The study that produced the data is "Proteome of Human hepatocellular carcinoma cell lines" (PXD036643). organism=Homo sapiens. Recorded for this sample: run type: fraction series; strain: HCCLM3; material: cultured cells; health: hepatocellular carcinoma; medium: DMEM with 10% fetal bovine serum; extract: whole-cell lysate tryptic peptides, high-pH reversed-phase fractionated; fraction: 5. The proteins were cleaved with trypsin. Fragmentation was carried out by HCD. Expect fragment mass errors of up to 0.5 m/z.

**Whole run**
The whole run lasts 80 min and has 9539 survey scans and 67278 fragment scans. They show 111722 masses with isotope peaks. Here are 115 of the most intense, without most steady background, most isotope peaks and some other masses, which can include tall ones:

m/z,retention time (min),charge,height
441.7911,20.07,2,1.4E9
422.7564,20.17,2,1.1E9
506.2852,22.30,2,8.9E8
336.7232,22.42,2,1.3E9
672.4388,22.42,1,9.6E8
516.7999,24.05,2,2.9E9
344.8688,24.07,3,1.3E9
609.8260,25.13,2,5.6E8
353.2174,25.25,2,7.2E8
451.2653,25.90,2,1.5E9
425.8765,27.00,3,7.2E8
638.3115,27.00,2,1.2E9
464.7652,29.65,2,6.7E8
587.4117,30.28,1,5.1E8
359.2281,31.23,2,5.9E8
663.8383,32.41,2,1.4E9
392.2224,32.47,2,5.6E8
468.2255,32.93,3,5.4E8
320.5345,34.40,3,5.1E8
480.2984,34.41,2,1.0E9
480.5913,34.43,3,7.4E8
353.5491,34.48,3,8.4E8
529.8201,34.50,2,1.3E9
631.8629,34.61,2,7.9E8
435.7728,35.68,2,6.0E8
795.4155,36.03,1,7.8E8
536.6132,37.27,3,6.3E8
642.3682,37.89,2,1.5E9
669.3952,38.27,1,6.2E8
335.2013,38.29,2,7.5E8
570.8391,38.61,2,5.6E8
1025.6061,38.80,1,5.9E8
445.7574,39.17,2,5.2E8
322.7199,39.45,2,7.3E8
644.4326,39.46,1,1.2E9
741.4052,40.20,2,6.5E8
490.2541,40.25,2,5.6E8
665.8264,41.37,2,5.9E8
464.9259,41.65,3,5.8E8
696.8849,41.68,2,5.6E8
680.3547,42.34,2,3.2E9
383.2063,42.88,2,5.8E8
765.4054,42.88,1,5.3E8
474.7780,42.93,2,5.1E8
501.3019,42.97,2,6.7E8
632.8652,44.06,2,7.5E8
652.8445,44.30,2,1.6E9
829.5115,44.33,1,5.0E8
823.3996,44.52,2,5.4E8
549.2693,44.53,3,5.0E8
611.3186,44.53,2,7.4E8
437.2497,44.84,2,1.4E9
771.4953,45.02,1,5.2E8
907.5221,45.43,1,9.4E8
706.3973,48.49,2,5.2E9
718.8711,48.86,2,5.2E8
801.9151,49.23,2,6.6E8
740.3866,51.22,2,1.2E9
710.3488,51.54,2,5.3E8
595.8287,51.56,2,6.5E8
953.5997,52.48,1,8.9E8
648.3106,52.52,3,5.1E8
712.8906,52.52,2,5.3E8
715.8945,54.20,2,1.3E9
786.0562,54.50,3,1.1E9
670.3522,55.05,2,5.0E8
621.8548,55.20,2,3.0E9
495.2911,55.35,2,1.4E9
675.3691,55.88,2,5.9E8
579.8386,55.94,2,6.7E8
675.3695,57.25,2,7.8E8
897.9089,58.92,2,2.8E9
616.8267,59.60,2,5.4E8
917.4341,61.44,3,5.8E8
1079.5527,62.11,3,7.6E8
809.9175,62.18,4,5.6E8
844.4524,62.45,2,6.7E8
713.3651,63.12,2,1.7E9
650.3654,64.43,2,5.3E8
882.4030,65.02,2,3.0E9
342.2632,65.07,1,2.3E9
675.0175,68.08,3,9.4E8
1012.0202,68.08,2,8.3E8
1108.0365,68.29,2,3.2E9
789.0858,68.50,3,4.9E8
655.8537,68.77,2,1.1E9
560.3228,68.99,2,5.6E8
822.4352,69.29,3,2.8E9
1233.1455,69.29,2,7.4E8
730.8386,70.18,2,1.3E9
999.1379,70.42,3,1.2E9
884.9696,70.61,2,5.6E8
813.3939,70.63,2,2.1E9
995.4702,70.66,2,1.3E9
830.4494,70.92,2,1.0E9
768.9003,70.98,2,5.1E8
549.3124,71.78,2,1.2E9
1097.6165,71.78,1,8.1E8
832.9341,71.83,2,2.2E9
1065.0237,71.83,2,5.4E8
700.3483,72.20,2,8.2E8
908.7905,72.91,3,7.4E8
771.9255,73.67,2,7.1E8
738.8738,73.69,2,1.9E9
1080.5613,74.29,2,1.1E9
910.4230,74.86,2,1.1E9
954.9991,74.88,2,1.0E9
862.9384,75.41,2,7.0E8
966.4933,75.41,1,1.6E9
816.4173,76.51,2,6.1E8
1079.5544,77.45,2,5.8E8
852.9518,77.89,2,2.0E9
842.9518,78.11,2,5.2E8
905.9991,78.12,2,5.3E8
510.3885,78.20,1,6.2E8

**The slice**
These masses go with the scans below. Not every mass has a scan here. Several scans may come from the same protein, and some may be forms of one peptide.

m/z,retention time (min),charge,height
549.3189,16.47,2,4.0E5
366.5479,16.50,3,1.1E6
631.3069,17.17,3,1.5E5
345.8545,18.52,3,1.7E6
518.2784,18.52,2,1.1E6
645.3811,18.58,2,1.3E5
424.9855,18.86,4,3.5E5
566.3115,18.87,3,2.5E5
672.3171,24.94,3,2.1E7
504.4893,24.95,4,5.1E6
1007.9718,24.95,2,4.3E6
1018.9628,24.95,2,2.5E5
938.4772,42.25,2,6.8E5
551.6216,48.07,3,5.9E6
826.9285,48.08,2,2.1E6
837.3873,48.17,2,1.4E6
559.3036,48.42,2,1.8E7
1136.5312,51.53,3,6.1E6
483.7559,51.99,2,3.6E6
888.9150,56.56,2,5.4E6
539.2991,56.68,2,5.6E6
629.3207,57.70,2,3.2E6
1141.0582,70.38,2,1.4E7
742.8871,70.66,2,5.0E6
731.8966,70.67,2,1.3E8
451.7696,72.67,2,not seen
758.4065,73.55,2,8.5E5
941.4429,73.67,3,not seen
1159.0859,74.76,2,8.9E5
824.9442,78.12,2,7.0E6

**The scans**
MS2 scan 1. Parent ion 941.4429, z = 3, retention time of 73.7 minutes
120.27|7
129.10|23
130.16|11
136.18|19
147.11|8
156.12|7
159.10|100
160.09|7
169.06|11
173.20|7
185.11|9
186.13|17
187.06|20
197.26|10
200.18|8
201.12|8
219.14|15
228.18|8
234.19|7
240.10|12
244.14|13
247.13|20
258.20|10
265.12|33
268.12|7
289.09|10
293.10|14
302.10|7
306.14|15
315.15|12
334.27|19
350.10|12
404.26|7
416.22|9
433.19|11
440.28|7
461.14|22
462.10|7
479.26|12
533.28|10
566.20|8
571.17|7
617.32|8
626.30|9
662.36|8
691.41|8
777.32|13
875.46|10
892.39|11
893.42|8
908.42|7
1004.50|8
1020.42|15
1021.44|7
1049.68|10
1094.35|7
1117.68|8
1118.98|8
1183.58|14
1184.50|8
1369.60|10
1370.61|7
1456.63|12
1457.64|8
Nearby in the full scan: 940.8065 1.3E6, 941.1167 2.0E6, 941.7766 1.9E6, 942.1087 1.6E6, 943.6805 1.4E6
Possible peptides: {"EYWFVLTAENLSWYKDDEEKEK": "very strong, 99%"}
Fragment ions: 147.11 y1 | 404.26 y3 | 533.28 y4 | 662.36 y5 | 777.32 y6 | 892.39 y7 | 1020.42 y8 | 1183.58 y9 | 1369.60 y10 | 1456.63 y11 | 1049.68 y17^2+ | 293.10 b2 | 479.26 b3 | 240.10 b3^2+ | 626.30 b4 | 129.10 y1-18 | 461.14 b3-18 | 265.12 a2 | 258.20 y2-18 or y4-18^2+ | 120.27 imm(F) | 136.18 imm(Y) | 159.10 imm(W) | 462.10 b3-18 iso1 | 1021.44 y8 iso1 | 1184.50 y9 iso1 | 1370.61 y10 iso1 | 1457.64 y11 iso1

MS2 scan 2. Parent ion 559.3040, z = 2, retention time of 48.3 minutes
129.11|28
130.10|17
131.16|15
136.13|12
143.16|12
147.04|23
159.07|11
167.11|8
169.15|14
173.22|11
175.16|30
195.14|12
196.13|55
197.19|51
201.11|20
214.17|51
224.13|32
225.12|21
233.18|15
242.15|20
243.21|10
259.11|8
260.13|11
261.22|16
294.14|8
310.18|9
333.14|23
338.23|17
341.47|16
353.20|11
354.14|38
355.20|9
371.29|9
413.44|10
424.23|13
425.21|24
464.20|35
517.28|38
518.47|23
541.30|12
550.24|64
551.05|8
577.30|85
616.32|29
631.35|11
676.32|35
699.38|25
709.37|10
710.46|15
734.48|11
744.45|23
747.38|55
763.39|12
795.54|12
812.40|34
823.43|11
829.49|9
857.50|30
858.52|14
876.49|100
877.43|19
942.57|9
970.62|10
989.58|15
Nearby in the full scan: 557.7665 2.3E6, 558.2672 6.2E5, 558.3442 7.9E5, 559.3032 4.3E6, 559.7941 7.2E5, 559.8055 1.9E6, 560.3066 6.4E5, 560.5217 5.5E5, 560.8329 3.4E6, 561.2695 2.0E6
Possible peptides: {"QLEAVLMGTR": "very strong, 99%"}
Fragment ions: 175.16 y1 | 333.14 y3 | 464.20 y4 | 577.30 y5 | 676.32 y6 | 747.38 y7 | 876.49 y8 | 989.58 y9 | 242.15 b2 | 371.29 b3 | 541.30 b5 | 259.11 y2-17 | 224.13 b2-18 | 353.20 b3-18 | 354.14 b3-17 | 424.23 b4-18 | 425.21 b4-17 | 214.17 a2 | 550.24 parent-18^2+ | 355.20 b3-17 iso1 | 877.43 y8 iso1

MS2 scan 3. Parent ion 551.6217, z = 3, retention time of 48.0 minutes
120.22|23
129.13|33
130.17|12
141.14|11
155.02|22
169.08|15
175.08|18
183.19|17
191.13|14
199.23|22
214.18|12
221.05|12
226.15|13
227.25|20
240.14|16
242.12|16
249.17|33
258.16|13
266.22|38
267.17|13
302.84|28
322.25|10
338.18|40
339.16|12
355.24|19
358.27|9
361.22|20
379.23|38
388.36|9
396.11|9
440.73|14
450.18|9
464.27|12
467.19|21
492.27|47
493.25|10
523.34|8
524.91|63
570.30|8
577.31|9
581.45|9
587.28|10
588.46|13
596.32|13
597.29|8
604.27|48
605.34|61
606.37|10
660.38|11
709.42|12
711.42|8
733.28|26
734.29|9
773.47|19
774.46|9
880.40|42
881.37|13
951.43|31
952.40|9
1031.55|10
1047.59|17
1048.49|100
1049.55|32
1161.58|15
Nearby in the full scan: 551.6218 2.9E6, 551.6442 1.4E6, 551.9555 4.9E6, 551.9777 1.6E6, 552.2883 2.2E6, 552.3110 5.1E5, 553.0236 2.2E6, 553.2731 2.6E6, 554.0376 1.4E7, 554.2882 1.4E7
Possible peptides: {"HQLILPAFEHEYR": "very strong, 99%"}
Fragment ions: 175.08 y1 | 338.18 y2 | 467.19 y3 | 604.27 y4 | 733.28 y5 | 880.40 y6 | 440.73 y6^2+ | 951.43 y7 | 1048.49 y8 | 524.91 y8^2+ | 1161.58 y9 | 581.45 y9^2+ | 266.22 b2 | 379.23 b3 | 492.27 b4 | 605.34 b5 | 773.47 b7 | 450.18 y3-17 | 361.22 b3-18 | 464.27 a4 | 587.28 y4-17 or b5-18 | 1031.55 b9-18 or y8-17 | 120.22 imm(F) | 493.25 b4 iso1 | 606.37 b5 iso1 | 734.29 y5 iso1 | 774.46 b7 iso1 | 881.37 y6 iso1 | 952.40 y7 iso1

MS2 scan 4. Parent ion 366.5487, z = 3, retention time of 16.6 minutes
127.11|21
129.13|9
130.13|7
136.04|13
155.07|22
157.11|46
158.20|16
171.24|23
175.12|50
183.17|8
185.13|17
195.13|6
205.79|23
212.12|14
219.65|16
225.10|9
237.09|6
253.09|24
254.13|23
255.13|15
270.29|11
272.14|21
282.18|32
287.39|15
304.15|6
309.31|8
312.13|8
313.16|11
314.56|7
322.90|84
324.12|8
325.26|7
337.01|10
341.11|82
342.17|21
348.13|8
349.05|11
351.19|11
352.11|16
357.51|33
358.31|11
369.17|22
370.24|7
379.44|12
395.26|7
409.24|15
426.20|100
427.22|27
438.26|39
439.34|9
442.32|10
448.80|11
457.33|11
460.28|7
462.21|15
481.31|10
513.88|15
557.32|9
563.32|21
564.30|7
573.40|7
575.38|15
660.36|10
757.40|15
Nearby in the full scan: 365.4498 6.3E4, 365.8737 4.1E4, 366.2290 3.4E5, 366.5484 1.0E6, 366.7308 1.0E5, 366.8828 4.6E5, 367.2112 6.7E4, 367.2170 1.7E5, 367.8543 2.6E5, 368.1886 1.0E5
Possible peptides: {"ALRPPHGPPR": "strong, 90%", "GVIAPVGESLR": "very weak, 5%"}
Fragment ions (top candidate): 175.12 y1 | 272.14 y2 | 369.17 y3 | 426.20 y4 | 563.32 y5 | 282.18 y5^2+ | 660.36 y6 | 757.40 y7 | 379.44 y7^2+ | 457.33 y8^2+ | 513.88 y9^2+ | 185.13 b2 | 341.11 b3 | 171.24 b3^2+ | 438.26 b4 | 219.65 b4^2+ | 462.21 b9^2+ | 351.19 y3-18 | 409.24 y4-17 | 313.16 a3 | 157.11 a2 or y1-18 | 370.24 y3 iso1 | 427.22 y4 iso1 | 439.34 b4 iso1 | 564.30 y5 iso1

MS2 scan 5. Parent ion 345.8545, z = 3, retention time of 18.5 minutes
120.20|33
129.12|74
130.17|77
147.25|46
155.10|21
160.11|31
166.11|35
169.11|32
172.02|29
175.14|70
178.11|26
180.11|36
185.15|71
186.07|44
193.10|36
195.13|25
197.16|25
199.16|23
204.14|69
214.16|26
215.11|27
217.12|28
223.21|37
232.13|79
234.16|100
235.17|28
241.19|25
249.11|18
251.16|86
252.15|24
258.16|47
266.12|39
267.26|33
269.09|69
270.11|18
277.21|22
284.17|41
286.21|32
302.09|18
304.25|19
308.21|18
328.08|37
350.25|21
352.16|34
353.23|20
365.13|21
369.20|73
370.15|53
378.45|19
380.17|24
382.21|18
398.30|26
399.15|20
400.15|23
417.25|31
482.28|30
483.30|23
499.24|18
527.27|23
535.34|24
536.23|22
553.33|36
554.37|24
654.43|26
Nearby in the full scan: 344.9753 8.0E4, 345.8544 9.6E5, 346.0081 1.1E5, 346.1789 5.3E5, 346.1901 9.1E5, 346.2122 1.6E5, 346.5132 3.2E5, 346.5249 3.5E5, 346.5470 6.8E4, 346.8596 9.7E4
Possible peptides: {"LHMTALHGR": "very strong, 99%"}
Fragment ions: 175.14 y1 | 232.13 y2 | 369.20 y3 | 482.28 y4 | 553.33 y5 | 277.21 y5^2+ | 654.43 y6 | 251.16 b2 | 382.21 b3 | 214.16 y2-18 | 215.11 y2-17 | 223.21 a2 | 185.15 y5^3+ or y3^2+

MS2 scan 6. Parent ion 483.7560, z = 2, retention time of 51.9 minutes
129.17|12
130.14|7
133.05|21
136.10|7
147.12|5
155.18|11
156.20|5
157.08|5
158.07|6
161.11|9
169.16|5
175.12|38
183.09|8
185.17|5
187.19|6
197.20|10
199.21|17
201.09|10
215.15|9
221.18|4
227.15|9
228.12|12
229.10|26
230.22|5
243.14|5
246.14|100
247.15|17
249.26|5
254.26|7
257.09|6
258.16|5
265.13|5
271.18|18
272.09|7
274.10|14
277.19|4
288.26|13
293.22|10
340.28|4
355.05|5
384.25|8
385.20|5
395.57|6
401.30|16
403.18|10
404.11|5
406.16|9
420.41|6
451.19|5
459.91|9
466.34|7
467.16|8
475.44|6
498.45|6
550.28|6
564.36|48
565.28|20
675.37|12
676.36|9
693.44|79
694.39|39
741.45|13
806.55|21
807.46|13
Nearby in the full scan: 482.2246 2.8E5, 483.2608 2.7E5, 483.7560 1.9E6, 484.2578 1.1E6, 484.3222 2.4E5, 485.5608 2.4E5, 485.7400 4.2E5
Possible peptides: {"C(+57.02)LEYLLR": "very strong, 99%"}
Fragment ions: 175.12 y1 | 288.26 y2 | 401.30 y3 | 564.36 y4 | 693.44 y5 | 806.55 y6 | 274.10 b2 | 403.18 b3 | 157.08 y1-18 | 158.07 y1-17 | 271.18 y2-17 | 384.25 y3-17 | 675.37 y5-18 | 133.05 a1 | 246.14 a2 | 136.10 imm(Y) | 565.28 y4 iso1 | 694.39 y5 iso1 | 807.46 y6 iso1

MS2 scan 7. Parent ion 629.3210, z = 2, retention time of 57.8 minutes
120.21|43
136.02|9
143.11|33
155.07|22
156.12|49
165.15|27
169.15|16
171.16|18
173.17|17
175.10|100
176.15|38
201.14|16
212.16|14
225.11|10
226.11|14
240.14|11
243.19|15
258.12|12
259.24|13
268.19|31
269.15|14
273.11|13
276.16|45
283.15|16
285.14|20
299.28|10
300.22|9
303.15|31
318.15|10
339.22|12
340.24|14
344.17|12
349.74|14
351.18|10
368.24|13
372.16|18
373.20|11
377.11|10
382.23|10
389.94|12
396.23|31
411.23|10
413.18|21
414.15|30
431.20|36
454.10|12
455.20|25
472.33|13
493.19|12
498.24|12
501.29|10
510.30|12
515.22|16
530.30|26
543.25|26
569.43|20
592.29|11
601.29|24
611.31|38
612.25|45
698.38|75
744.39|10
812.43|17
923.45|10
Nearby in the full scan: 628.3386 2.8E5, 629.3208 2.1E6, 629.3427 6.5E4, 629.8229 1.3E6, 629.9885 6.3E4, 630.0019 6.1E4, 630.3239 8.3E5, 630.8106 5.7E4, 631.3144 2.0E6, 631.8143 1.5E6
Possible peptides: {"GLFQNPAVQFH": "very strong, 99%"}
Fragment ions: 156.12 y1 | 303.15 y2 | 431.20 y3 | 530.30 y4 | 601.29 y5 | 698.38 y6 | 349.74 y6^2+ | 812.43 y7 | 171.16 b2 | 318.15 b3 | 285.14 y2-18 | 413.18 y3-18 | 414.15 y3-17 | 923.45 y8-17 | 543.25 b5-17 | 143.11 a2 | 120.21 imm(F)

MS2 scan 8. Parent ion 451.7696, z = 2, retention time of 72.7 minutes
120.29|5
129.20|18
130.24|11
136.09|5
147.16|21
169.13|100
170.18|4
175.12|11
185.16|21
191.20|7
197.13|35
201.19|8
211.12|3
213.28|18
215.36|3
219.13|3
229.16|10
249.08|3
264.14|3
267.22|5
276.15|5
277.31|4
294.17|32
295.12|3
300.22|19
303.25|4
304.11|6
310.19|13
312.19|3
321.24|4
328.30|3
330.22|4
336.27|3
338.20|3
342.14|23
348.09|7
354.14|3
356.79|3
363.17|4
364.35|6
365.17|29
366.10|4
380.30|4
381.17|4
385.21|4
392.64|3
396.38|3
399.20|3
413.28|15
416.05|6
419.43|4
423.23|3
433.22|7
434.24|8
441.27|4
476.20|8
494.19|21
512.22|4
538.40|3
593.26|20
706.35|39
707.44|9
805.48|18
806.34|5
Possible peptides: {"PVIVEAFK": "very strong, 99%"}
Fragment ions: 147.16 y1 | 294.17 y2 | 365.17 y3 | 494.19 y4 | 593.26 y5 | 706.35 y6 | 805.48 y7 | 197.13 b2 | 310.19 b3 | 538.40 b5 | 276.15 y2-18 | 476.20 y4-18 | 169.13 a2 | 366.10 y3 iso1 | 707.44 y6 iso1 | 806.34 y7 iso1

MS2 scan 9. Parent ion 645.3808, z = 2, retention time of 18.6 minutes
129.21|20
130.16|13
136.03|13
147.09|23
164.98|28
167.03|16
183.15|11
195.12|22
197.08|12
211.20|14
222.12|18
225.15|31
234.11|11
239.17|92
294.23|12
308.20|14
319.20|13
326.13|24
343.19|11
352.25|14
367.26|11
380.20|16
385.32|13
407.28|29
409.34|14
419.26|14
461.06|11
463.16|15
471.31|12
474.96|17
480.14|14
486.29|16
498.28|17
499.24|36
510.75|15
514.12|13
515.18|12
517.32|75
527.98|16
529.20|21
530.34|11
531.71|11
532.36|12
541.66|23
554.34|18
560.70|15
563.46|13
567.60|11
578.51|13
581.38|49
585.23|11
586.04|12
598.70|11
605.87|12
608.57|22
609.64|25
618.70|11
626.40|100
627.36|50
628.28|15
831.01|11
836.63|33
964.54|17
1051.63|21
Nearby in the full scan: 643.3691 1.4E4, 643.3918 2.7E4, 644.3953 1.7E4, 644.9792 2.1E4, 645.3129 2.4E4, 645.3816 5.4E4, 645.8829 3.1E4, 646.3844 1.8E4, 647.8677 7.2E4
Possible peptides: {"THSKPLPPLTAK": "very strong, 99%"}
Fragment ions: 147.09 y1 | 319.20 y3 | 529.20 y5 | 626.40 y6 | 836.63 y8 | 964.54 y9 | 1051.63 y10 | 239.17 b2 | 326.13 b3 | 517.32 y10-18^2+ | 308.20 b3-18 | 211.20 a2 | 627.36 y6 iso1

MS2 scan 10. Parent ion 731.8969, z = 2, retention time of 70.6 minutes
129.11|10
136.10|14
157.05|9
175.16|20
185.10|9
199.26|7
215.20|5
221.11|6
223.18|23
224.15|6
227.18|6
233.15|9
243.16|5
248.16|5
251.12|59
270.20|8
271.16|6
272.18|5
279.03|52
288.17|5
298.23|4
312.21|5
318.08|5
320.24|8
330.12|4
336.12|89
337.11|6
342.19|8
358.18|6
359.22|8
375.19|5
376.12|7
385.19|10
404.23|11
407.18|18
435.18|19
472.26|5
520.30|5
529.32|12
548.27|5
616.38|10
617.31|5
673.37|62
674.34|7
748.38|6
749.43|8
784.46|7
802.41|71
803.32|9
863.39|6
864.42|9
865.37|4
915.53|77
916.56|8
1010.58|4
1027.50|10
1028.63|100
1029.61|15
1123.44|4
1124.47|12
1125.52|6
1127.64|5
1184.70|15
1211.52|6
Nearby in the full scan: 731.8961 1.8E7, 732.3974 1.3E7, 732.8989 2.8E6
Possible peptides: {"DYGVLLEGSGLALR": "very strong, 99%"}
Fragment ions: 175.16 y1 | 288.17 y2 | 359.22 y3 | 472.26 y4 | 529.32 y5 | 616.38 y6 | 673.37 y7 | 802.41 y8 | 915.53 y9 | 1028.63 y10 | 1127.64 y11 | 1184.70 y12 | 279.03 b2 | 336.12 b3 | 435.18 b4 | 548.27 b5 | 157.05 y1-18 | 270.20 y2-18 | 342.19 y3-17 | 784.46 y8-18 | 1010.58 y10-18 | 318.08 b3-18 | 251.12 a2 | 407.18 a4 | 520.30 a5 | 136.10 imm(Y) | 617.31 y6 iso1 | 803.32 y8 iso1 | 916.56 y9 iso1 | 1029.61 y10 iso1

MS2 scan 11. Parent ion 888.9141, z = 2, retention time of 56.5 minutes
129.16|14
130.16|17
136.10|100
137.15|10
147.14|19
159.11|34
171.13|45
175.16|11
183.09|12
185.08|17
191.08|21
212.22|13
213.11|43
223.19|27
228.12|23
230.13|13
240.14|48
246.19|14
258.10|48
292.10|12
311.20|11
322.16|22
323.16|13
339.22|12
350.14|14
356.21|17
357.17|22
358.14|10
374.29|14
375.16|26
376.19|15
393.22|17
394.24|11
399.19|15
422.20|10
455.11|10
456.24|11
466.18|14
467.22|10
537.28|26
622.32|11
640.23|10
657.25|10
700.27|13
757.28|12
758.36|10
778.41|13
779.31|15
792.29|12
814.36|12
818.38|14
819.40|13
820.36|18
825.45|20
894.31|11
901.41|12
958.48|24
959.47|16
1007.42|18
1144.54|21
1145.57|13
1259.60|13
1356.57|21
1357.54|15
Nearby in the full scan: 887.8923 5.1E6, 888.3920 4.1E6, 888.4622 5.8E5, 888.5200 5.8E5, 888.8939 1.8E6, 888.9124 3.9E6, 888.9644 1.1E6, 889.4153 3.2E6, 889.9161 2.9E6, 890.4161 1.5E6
Possible peptides: {"LGSYPDWGSNYYQVK": "very strong, 99%"}
Fragment ions: 147.14 y1 | 246.19 y2 | 374.29 y3 | 537.28 y4 | 700.27 y5 | 814.36 y6 | 901.41 y7 | 958.48 y8 | 1144.54 y9 | 1259.60 y10 | 1356.57 y11 | 171.13 b2 | 258.10 b3 | 129.16 y1-18 | 228.12 y2-18 | 356.21 y3-18 | 357.17 y3-17 | 240.14 b3-18 | 230.13 a3 | 393.22 a4 | 136.10 imm(Y) | 159.11 imm(W) | 959.47 y8 iso1 | 1145.57 y9 iso1 | 1357.54 y11 iso1

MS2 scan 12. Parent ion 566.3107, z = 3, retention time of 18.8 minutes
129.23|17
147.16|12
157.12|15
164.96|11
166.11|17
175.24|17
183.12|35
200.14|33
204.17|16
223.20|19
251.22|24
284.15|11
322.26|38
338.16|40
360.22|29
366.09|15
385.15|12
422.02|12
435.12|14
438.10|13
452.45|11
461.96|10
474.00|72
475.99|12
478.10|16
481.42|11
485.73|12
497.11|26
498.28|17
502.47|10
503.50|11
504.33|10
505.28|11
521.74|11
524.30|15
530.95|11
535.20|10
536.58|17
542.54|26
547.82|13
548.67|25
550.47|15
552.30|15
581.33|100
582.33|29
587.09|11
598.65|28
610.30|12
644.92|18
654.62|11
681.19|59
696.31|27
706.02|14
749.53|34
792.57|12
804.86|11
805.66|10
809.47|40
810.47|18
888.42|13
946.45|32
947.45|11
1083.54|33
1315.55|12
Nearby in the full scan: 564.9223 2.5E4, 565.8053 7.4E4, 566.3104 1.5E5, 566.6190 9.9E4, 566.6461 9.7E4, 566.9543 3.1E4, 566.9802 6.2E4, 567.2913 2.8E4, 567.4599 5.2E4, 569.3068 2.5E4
Possible peptides: {"AQSTLIHHQAIHGVGK": "very strong, 99%"}
Fragment ions: 147.16 y1 | 204.17 y2 | 360.22 y4 | 497.11 y5 | 610.30 y6 | 681.19 y7 | 809.47 y8 | 946.45 y9 | 474.00 y9^2+ | 1083.54 y10 | 542.54 y10^2+ | 706.02 y13^2+ | 749.53 y14^2+ | 200.14 b2 | 888.42 b8 | 183.12 b2-17 | 535.20 b10-18^2+ | 810.47 y8 iso1 | 947.45 y9 iso1

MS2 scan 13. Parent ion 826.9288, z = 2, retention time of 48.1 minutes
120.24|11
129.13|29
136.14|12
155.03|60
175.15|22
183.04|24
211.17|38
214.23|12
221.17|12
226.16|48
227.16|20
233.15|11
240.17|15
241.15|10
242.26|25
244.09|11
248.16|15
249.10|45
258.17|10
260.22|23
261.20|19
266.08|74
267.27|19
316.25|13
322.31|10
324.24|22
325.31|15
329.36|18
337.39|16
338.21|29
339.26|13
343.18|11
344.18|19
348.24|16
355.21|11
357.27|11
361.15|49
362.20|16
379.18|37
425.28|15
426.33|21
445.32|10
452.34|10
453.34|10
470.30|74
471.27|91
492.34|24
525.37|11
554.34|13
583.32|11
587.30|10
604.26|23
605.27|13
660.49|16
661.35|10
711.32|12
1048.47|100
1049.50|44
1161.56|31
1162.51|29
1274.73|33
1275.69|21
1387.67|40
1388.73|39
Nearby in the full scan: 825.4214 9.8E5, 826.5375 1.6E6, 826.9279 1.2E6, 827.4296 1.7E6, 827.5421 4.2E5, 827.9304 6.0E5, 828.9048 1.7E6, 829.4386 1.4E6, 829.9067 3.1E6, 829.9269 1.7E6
Same neutral mass as scan 3, at another charge and at about the same time. The peaks in common include scan 3's b2, b3, b4, y1, y2, y4, y8 and y9.
Possible peptides: {"HQLILPAFEHEYR": "very strong, 99%"}
Fragment ions: 175.15 y1 | 338.21 y2 | 604.26 y4 | 1048.47 y8 | 1161.56 y9 | 1274.73 y10 | 1387.67 y11 | 266.08 b2 | 379.18 b3 | 492.34 b4 | 248.16 b2-18 | 249.10 b2-17 | 361.15 b3-18 | 587.30 b5-18 or y4-17 | 136.14 imm(Y) | 1275.69 y10 iso1 | 1388.73 y11 iso1

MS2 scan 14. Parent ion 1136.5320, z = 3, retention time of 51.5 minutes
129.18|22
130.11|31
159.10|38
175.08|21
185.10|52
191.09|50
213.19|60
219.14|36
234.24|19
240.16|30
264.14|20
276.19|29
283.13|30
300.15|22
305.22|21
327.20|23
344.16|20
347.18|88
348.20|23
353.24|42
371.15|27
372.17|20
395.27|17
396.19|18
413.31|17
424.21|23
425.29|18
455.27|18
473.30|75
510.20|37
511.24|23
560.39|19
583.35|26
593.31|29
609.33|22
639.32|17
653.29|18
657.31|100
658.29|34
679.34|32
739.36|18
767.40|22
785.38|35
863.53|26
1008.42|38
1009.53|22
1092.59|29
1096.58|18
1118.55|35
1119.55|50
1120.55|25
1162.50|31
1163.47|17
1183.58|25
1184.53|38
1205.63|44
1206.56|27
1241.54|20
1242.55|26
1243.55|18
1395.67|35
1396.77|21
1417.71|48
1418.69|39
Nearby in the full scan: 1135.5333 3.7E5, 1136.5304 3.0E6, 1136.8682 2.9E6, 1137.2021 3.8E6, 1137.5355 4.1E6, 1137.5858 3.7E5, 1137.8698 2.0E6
Possible peptides: {"AFQYVETHGEVC(+57.02)PANWTPDSPTIKPSPAASK, carrying a sodium ion in place of a proton (+21.982 Da) at an undetermined site": "strong, 90%"}
Fragment ions: 234.24 y2 | 305.22 y3 | 473.30 y5 | 560.39 y6 | 657.31 y7 | 785.38 y8 | 1096.58 y11 | 1183.58 y12 | 1395.67 y14 | 1205.63 y23^2+ | 219.14 b2 | 347.18 b3 | 510.20 b4 | 609.33 b5 | 1184.53 b10 | 863.53 b15^2+ | 129.18 y1-18 | 130.11 y1-17 | 455.27 y5-18 | 639.32 y7-18 | 767.40 y8-18 | 191.09 a2 | 159.10 imm(W) | 658.29 y7 iso1 | 1396.77 y14 iso1

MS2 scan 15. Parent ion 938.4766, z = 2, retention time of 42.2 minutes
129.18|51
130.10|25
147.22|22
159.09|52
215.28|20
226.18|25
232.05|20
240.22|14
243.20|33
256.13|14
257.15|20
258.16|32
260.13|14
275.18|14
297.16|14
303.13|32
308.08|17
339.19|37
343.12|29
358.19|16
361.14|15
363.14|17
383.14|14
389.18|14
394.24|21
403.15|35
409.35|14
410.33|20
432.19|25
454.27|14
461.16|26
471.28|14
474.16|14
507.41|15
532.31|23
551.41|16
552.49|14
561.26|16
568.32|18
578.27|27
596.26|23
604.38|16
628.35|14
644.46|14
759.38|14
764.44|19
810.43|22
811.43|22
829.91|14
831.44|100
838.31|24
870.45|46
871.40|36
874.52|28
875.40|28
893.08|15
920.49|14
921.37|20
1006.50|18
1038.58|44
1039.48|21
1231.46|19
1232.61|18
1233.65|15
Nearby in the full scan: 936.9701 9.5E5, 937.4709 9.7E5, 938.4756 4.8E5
Possible peptides: {"LEC(+57.02)AAVGHPAPQIAWQK": "very strong, 99%"}
Fragment ions: 147.22 y1 | 275.18 y2 | 461.16 y3 | 532.31 y4 | 870.45 y7 | 471.28 y8^2+ | 1038.58 y9 | 1232.61 y11 | 243.20 b2 | 403.15 b3 | 474.16 b4 | 838.31 b8 | 1006.50 b10 | 1231.46 b12 | 129.18 y1-18 | 257.15 y2-18 | 258.16 y2-17 | 628.35 y5-17 | 215.28 a2 | 810.43 a8 | 159.09 imm(W) | 1039.48 y9 iso1 | 1233.65 y11 iso1

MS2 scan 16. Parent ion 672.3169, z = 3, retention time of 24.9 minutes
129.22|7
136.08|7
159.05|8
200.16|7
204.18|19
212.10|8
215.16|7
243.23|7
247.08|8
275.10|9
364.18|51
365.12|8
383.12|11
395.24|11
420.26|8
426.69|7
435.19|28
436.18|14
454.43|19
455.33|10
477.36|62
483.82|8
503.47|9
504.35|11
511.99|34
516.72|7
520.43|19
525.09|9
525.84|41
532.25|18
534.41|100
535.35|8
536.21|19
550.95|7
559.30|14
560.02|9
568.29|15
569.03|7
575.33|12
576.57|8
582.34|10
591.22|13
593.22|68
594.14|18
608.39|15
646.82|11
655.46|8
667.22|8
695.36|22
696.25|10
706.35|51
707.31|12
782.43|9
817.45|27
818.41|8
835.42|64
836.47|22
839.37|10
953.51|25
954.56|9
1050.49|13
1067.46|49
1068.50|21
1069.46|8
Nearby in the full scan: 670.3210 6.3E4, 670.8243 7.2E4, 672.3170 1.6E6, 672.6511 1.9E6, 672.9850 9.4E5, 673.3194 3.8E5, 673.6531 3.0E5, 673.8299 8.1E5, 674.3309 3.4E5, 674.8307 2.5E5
Possible peptides: {"TGVHHYSGNNIELGTAC(+57.02)GK": "very strong, 99%"}
Fragment ions: 204.18 y2 | 364.18 y3 | 435.19 y4 | 536.21 y5 | 593.22 y6 | 706.35 y7 | 835.42 y8 | 159.05 b2 | 395.24 b4 | 532.25 b5 | 695.36 b6 | 839.37 b8 | 420.26 b8^2+ | 953.51 b9 | 477.36 b9^2+ | 1067.46 b10 | 534.41 b10^2+ | 591.22 b11^2+ | 655.46 b12^2+ | 575.33 y6-18 | 608.39 y12-18^2+ | 817.45 b16-18^2+ or y8-18 | 136.08 imm(Y) | 365.12 y3 iso1 | 594.14 y6 iso1 | 696.25 b6 iso1 | 707.31 y7 iso1 | 836.47 y8 iso1 | 954.56 b9 iso1 | 1068.50 b10 iso1

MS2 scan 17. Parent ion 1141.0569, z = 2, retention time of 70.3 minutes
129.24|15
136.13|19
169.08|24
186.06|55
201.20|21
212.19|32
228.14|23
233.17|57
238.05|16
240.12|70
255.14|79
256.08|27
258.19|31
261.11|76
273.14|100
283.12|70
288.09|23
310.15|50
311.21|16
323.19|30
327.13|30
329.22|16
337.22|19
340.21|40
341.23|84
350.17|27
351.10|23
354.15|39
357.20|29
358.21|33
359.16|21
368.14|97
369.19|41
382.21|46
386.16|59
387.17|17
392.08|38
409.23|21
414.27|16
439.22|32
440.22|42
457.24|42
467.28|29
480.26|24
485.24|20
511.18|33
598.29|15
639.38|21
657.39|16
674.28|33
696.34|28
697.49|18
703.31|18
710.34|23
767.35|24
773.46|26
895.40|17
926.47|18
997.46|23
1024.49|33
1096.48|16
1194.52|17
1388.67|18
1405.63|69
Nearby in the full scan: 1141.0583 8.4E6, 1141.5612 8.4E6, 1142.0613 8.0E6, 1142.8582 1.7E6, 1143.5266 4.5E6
Possible peptides: {"QGSLVPYMPNAVEQASEAVYK": "very strong, 98%"}
Fragment ions: 310.15 y2 | 409.23 y3 | 480.26 y4 | 696.34 y6 | 767.35 y7 | 895.40 y8 | 1024.49 y9 | 1194.52 y11 | 598.29 y11^2+ | 1405.63 y13 | 703.31 y13^2+ | 186.06 b2 | 273.14 b3 | 386.16 b4 | 485.24 b5 | 1388.67 y13-17 | 169.08 b2-17 | 255.14 b3-18 | 368.14 b4-18 | 467.28 b5-18 | 358.21 a4 | 457.24 a5 | 136.13 imm(Y) | 387.17 b4 iso1

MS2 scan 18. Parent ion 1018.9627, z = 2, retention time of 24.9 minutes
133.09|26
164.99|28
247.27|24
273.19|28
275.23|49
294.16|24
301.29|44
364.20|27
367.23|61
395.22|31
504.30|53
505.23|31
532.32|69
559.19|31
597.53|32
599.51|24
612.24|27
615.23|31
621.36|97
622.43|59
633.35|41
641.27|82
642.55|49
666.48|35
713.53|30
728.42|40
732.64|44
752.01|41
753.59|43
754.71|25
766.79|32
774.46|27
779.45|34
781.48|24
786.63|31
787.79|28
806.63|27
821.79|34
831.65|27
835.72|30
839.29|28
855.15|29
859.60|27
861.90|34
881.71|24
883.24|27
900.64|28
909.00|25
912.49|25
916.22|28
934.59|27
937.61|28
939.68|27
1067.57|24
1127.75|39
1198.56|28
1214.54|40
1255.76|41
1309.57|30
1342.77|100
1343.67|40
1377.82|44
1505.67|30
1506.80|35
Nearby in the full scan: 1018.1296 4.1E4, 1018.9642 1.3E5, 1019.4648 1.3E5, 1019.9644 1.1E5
Possible peptides: none found

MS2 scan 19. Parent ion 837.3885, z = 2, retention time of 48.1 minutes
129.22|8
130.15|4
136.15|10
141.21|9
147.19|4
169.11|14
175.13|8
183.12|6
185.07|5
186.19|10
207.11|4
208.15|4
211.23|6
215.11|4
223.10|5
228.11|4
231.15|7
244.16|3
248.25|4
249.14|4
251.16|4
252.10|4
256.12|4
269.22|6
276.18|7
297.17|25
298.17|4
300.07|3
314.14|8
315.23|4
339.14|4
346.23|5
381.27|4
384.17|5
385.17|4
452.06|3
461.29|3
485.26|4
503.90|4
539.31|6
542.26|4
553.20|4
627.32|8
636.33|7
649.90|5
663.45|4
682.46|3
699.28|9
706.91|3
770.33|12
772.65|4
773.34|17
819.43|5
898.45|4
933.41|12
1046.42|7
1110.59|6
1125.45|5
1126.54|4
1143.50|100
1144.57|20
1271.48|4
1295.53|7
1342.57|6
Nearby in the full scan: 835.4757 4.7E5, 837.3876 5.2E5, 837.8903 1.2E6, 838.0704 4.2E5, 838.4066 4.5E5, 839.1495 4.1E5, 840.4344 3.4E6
Possible peptides: {"FSPAQPLYAC(+57.02)GSYGR": "very strong, 99%"}
Fragment ions: 175.13 y1 | 539.31 y5 | 699.28 y6 | 770.33 y7 | 933.41 y8 | 1046.42 y9 | 1143.50 y10 | 636.33 y11^2+ | 1342.57 y12 | 215.11 y2-17 | 1125.45 y10-18 | 627.32 y11-18^2+ | 314.14 b3-18 | 207.11 a2 | 136.15 imm(Y) | 1144.57 y10 iso1

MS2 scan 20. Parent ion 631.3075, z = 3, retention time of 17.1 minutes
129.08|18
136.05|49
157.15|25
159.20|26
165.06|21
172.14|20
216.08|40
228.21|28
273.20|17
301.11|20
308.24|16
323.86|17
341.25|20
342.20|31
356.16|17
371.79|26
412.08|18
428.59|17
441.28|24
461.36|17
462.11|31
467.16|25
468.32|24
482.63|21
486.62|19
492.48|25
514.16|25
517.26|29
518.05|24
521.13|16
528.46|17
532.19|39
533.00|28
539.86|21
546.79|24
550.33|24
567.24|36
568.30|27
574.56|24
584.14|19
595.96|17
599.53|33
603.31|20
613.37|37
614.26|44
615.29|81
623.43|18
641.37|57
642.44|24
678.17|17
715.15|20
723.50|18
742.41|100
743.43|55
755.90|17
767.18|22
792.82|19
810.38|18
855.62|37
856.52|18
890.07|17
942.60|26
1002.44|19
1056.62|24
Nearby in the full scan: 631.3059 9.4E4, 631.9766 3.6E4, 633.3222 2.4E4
Possible peptides: {"GGGTSSGGSSTNSLTGSRPPK": "very strong, 99%"}
Fragment ions: 341.25 y3 | 641.37 y6 | 742.41 y7 | 371.79 y7^2+ | 855.62 y8 | 942.60 y9 | 1056.62 y10 | 723.50 y15^2+ | 767.18 y16^2+ | 810.38 y17^2+ | 574.56 y18^3+ | 172.14 b3 | 273.20 b4 | 129.08 y1-18 | 342.20 b5-18 | 642.44 y6 iso1 | 743.43 y7 iso1 | 856.52 y8 iso1

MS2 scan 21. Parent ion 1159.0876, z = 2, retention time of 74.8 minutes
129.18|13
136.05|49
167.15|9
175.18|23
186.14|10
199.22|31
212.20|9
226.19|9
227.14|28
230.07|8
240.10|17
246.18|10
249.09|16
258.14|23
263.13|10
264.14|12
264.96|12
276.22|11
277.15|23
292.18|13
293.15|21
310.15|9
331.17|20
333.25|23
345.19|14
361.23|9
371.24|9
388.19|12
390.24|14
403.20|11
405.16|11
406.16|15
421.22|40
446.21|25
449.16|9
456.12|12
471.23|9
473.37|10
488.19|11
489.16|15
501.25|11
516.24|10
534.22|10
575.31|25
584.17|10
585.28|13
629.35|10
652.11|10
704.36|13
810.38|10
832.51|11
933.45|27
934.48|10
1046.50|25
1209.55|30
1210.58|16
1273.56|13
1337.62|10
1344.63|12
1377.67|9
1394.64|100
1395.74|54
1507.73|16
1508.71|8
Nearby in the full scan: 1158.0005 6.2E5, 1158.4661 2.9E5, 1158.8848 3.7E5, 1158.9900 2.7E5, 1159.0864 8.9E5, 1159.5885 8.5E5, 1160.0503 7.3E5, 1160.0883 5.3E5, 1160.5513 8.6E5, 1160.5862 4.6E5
Possible peptides: {"LLYEQYIGQYLTQEELSAR": "very strong, 99%"}
Fragment ions: 175.18 y1 | 246.18 y2 | 333.25 y3 | 446.21 y4 | 575.31 y5 | 704.36 y6 | 832.51 y7 | 933.45 y8 | 1046.50 y9 | 1209.55 y10 | 1337.62 y11 | 1394.64 y12 | 1507.73 y13 | 227.14 b2 | 390.24 b3 | 810.38 b6 | 1377.67 y12-17 | 501.25 b4-18 | 629.35 b5-18 | 199.22 a2 | 136.05 imm(Y) | 934.48 y8 iso1 | 1210.58 y10 iso1 | 1395.74 y12 iso1 | 1508.71 y13 iso1

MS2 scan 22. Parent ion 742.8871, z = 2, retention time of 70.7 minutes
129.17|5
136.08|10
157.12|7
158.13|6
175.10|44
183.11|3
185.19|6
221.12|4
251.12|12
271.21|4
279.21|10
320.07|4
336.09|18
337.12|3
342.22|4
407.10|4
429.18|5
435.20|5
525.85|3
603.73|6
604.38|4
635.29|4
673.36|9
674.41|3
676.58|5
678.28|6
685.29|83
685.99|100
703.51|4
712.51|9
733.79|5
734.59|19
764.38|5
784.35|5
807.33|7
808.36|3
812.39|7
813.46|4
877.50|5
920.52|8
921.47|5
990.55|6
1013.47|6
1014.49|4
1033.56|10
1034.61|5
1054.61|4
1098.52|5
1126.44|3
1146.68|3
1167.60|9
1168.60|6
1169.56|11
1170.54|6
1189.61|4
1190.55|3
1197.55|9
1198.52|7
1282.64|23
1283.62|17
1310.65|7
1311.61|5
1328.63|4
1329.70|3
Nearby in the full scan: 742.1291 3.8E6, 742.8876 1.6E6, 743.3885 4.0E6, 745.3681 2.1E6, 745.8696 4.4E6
Relative to scan 10, this peptide measures about 21.98 Da heavier. The peaks in common include that scan's b2, b3, b4, y1 and y7.
Possible peptides: {"DYGVLLEGSGLALR + a sodium ion in place of a proton (+21.982 Da) (site open)": "strong, 90%"}
Fragment ions: 175.10 y1 | 673.36 y7 | 525.85 y10^2+ | 685.29 y13^2+ | 279.21 b2 | 336.09 b3 | 435.20 b4 | 812.39 b7 | 1013.47 b10 | 1126.44 b11 | 1197.55 b12 | 1310.65 b13 | 157.12 y1-18 | 271.21 y2-17 | 342.22 y3-17 | 807.33 y8-17 | 920.52 y9-17 | 1033.56 y10-17 | 1189.61 y12-17 | 251.12 a2 | 407.10 a4 | 784.35 a7 | 1098.52 a11 | 1169.56 a12 | 1282.64 a13 | 136.08 imm(Y) | 674.41 y7 iso1 | 808.36 y8-17 iso1 | 813.46 b7 iso1 | 921.47 y9-17 iso1 | 1014.49 b10 iso1 | 1034.61 y10-17 iso1 | 1190.55 y12-17 iso1 | 1198.52 b12 iso1 | 1311.61 b13 iso1

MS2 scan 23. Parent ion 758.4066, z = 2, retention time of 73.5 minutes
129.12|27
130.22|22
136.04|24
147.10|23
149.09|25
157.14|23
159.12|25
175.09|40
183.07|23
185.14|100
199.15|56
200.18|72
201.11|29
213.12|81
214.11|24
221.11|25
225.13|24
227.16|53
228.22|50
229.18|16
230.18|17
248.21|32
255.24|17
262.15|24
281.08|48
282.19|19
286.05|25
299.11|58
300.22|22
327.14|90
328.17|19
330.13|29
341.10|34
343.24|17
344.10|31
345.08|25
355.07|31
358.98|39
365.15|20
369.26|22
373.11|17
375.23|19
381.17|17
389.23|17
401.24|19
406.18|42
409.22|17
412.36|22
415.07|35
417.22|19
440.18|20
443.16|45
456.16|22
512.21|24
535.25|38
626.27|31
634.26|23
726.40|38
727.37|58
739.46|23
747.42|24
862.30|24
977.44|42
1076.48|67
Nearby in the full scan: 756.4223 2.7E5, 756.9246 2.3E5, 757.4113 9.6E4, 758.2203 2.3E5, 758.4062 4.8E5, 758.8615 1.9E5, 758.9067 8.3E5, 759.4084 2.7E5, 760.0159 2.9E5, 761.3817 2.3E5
Possible peptides: {"LVNIVDDLVEC(+57.02)VK": "very strong, 99%"}
Fragment ions: 147.10 y1 | 406.18 y3 | 535.25 y4 | 634.26 y5 | 747.42 y6 | 862.30 y7 | 977.44 y8 | 1076.48 y9 | 213.12 b2 | 327.14 b3 | 440.18 b4 | 129.12 y1-18 | 389.23 y3-17 | 185.14 a2 | 299.11 a3 | 412.36 a4

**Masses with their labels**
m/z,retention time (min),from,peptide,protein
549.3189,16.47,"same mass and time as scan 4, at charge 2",ALRPPHGPPR,-
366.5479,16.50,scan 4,ALRPPHGPPR,-
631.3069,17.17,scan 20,GGGTSSGGSSTNSLTGSRPPK,EEIG1
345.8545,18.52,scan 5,LHMTALHGR,ANKRD28
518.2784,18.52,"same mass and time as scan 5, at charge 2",LHMTALHGR,ANKRD28
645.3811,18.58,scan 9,THSKPLPPLTAK,LEMD3
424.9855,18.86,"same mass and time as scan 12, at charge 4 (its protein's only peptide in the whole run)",AQSTLIHHQAIHGVGK,ZNF888 (rests on one peptide)
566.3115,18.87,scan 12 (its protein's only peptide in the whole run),AQSTLIHHQAIHGVGK,ZNF888 (rests on one peptide)
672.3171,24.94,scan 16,TGVHHYSGNNIELGTAC(+57.02)GK,RPL30
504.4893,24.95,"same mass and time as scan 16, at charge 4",TGVHHYSGNNIELGTAC(+57.02)GK,RPL30
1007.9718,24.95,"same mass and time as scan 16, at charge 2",TGVHHYSGNNIELGTAC(+57.02)GK,RPL30
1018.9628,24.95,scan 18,not assigned,-
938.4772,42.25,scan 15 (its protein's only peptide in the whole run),LEC(+57.02)AAVGHPAPQIAWQK,LRIG3 (rests on one peptide)
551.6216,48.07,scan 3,HQLILPAFEHEYR,PCIF1
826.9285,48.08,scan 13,HQLILPAFEHEYR,PCIF1
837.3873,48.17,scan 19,FSPAQPLYAC(+57.02)GSYGR,WRAP53
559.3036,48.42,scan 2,QLEAVLMGTR,FLAD1
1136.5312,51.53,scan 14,"AFQYVETHGEVC(+57.02)PANWTPDSPTIKPSPAASK plus a sodium ion in place of a proton (+21.982 Da), site not determined",PRDX3
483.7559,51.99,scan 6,C(+57.02)LEYLLR,ANKRD28
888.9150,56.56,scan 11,LGSYPDWGSNYYQVK,FLAD1
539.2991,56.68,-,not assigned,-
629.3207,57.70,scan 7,GLFQNPAVQFH,FLAD1
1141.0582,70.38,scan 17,QGSLVPYMPNAVEQASEAVYK,FLAD1
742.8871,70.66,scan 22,"DYGVLLEGSGLALR and a sodium ion in place of a proton (+21.982 Da), position not fixed by the fragments",PRDX3
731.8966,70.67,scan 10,DYGVLLEGSGLALR,PRDX3
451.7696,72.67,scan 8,PVIVEAFK,RPRD1A
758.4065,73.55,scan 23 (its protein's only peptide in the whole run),LVNIVDDLVEC(+57.02)VK,KITLG (rests on one peptide)
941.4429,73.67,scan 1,EYWFVLTAENLSWYKDDEEKEK,DNM1
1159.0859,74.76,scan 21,LLYEQYIGQYLTQEELSAR,CCDC97
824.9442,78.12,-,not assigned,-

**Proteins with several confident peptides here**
- Scans 2, 7, 11 and 17: 4 peptides of FAD synthase (FLAD1, Q8NFF5). These scans cover residues 270-280, 310-324, 348-368 and 480-489 of its 587 residues.
- Scans 5 and 6: 2 peptides of Serine/threonine-protein phosphatase 6 regulatory ankyrin repeat subunit A (ANKRD28, O15084). These scans cover residues 310-318 and 487-493 of its 1053 residues.
- Scans 10, 14 and 22: 2 peptides of Thioredoxin-dependent peroxide reductase, mitochondrial (PRDX3, P30048). These scans cover residues 171-184 and 218-248 of its 256 residues.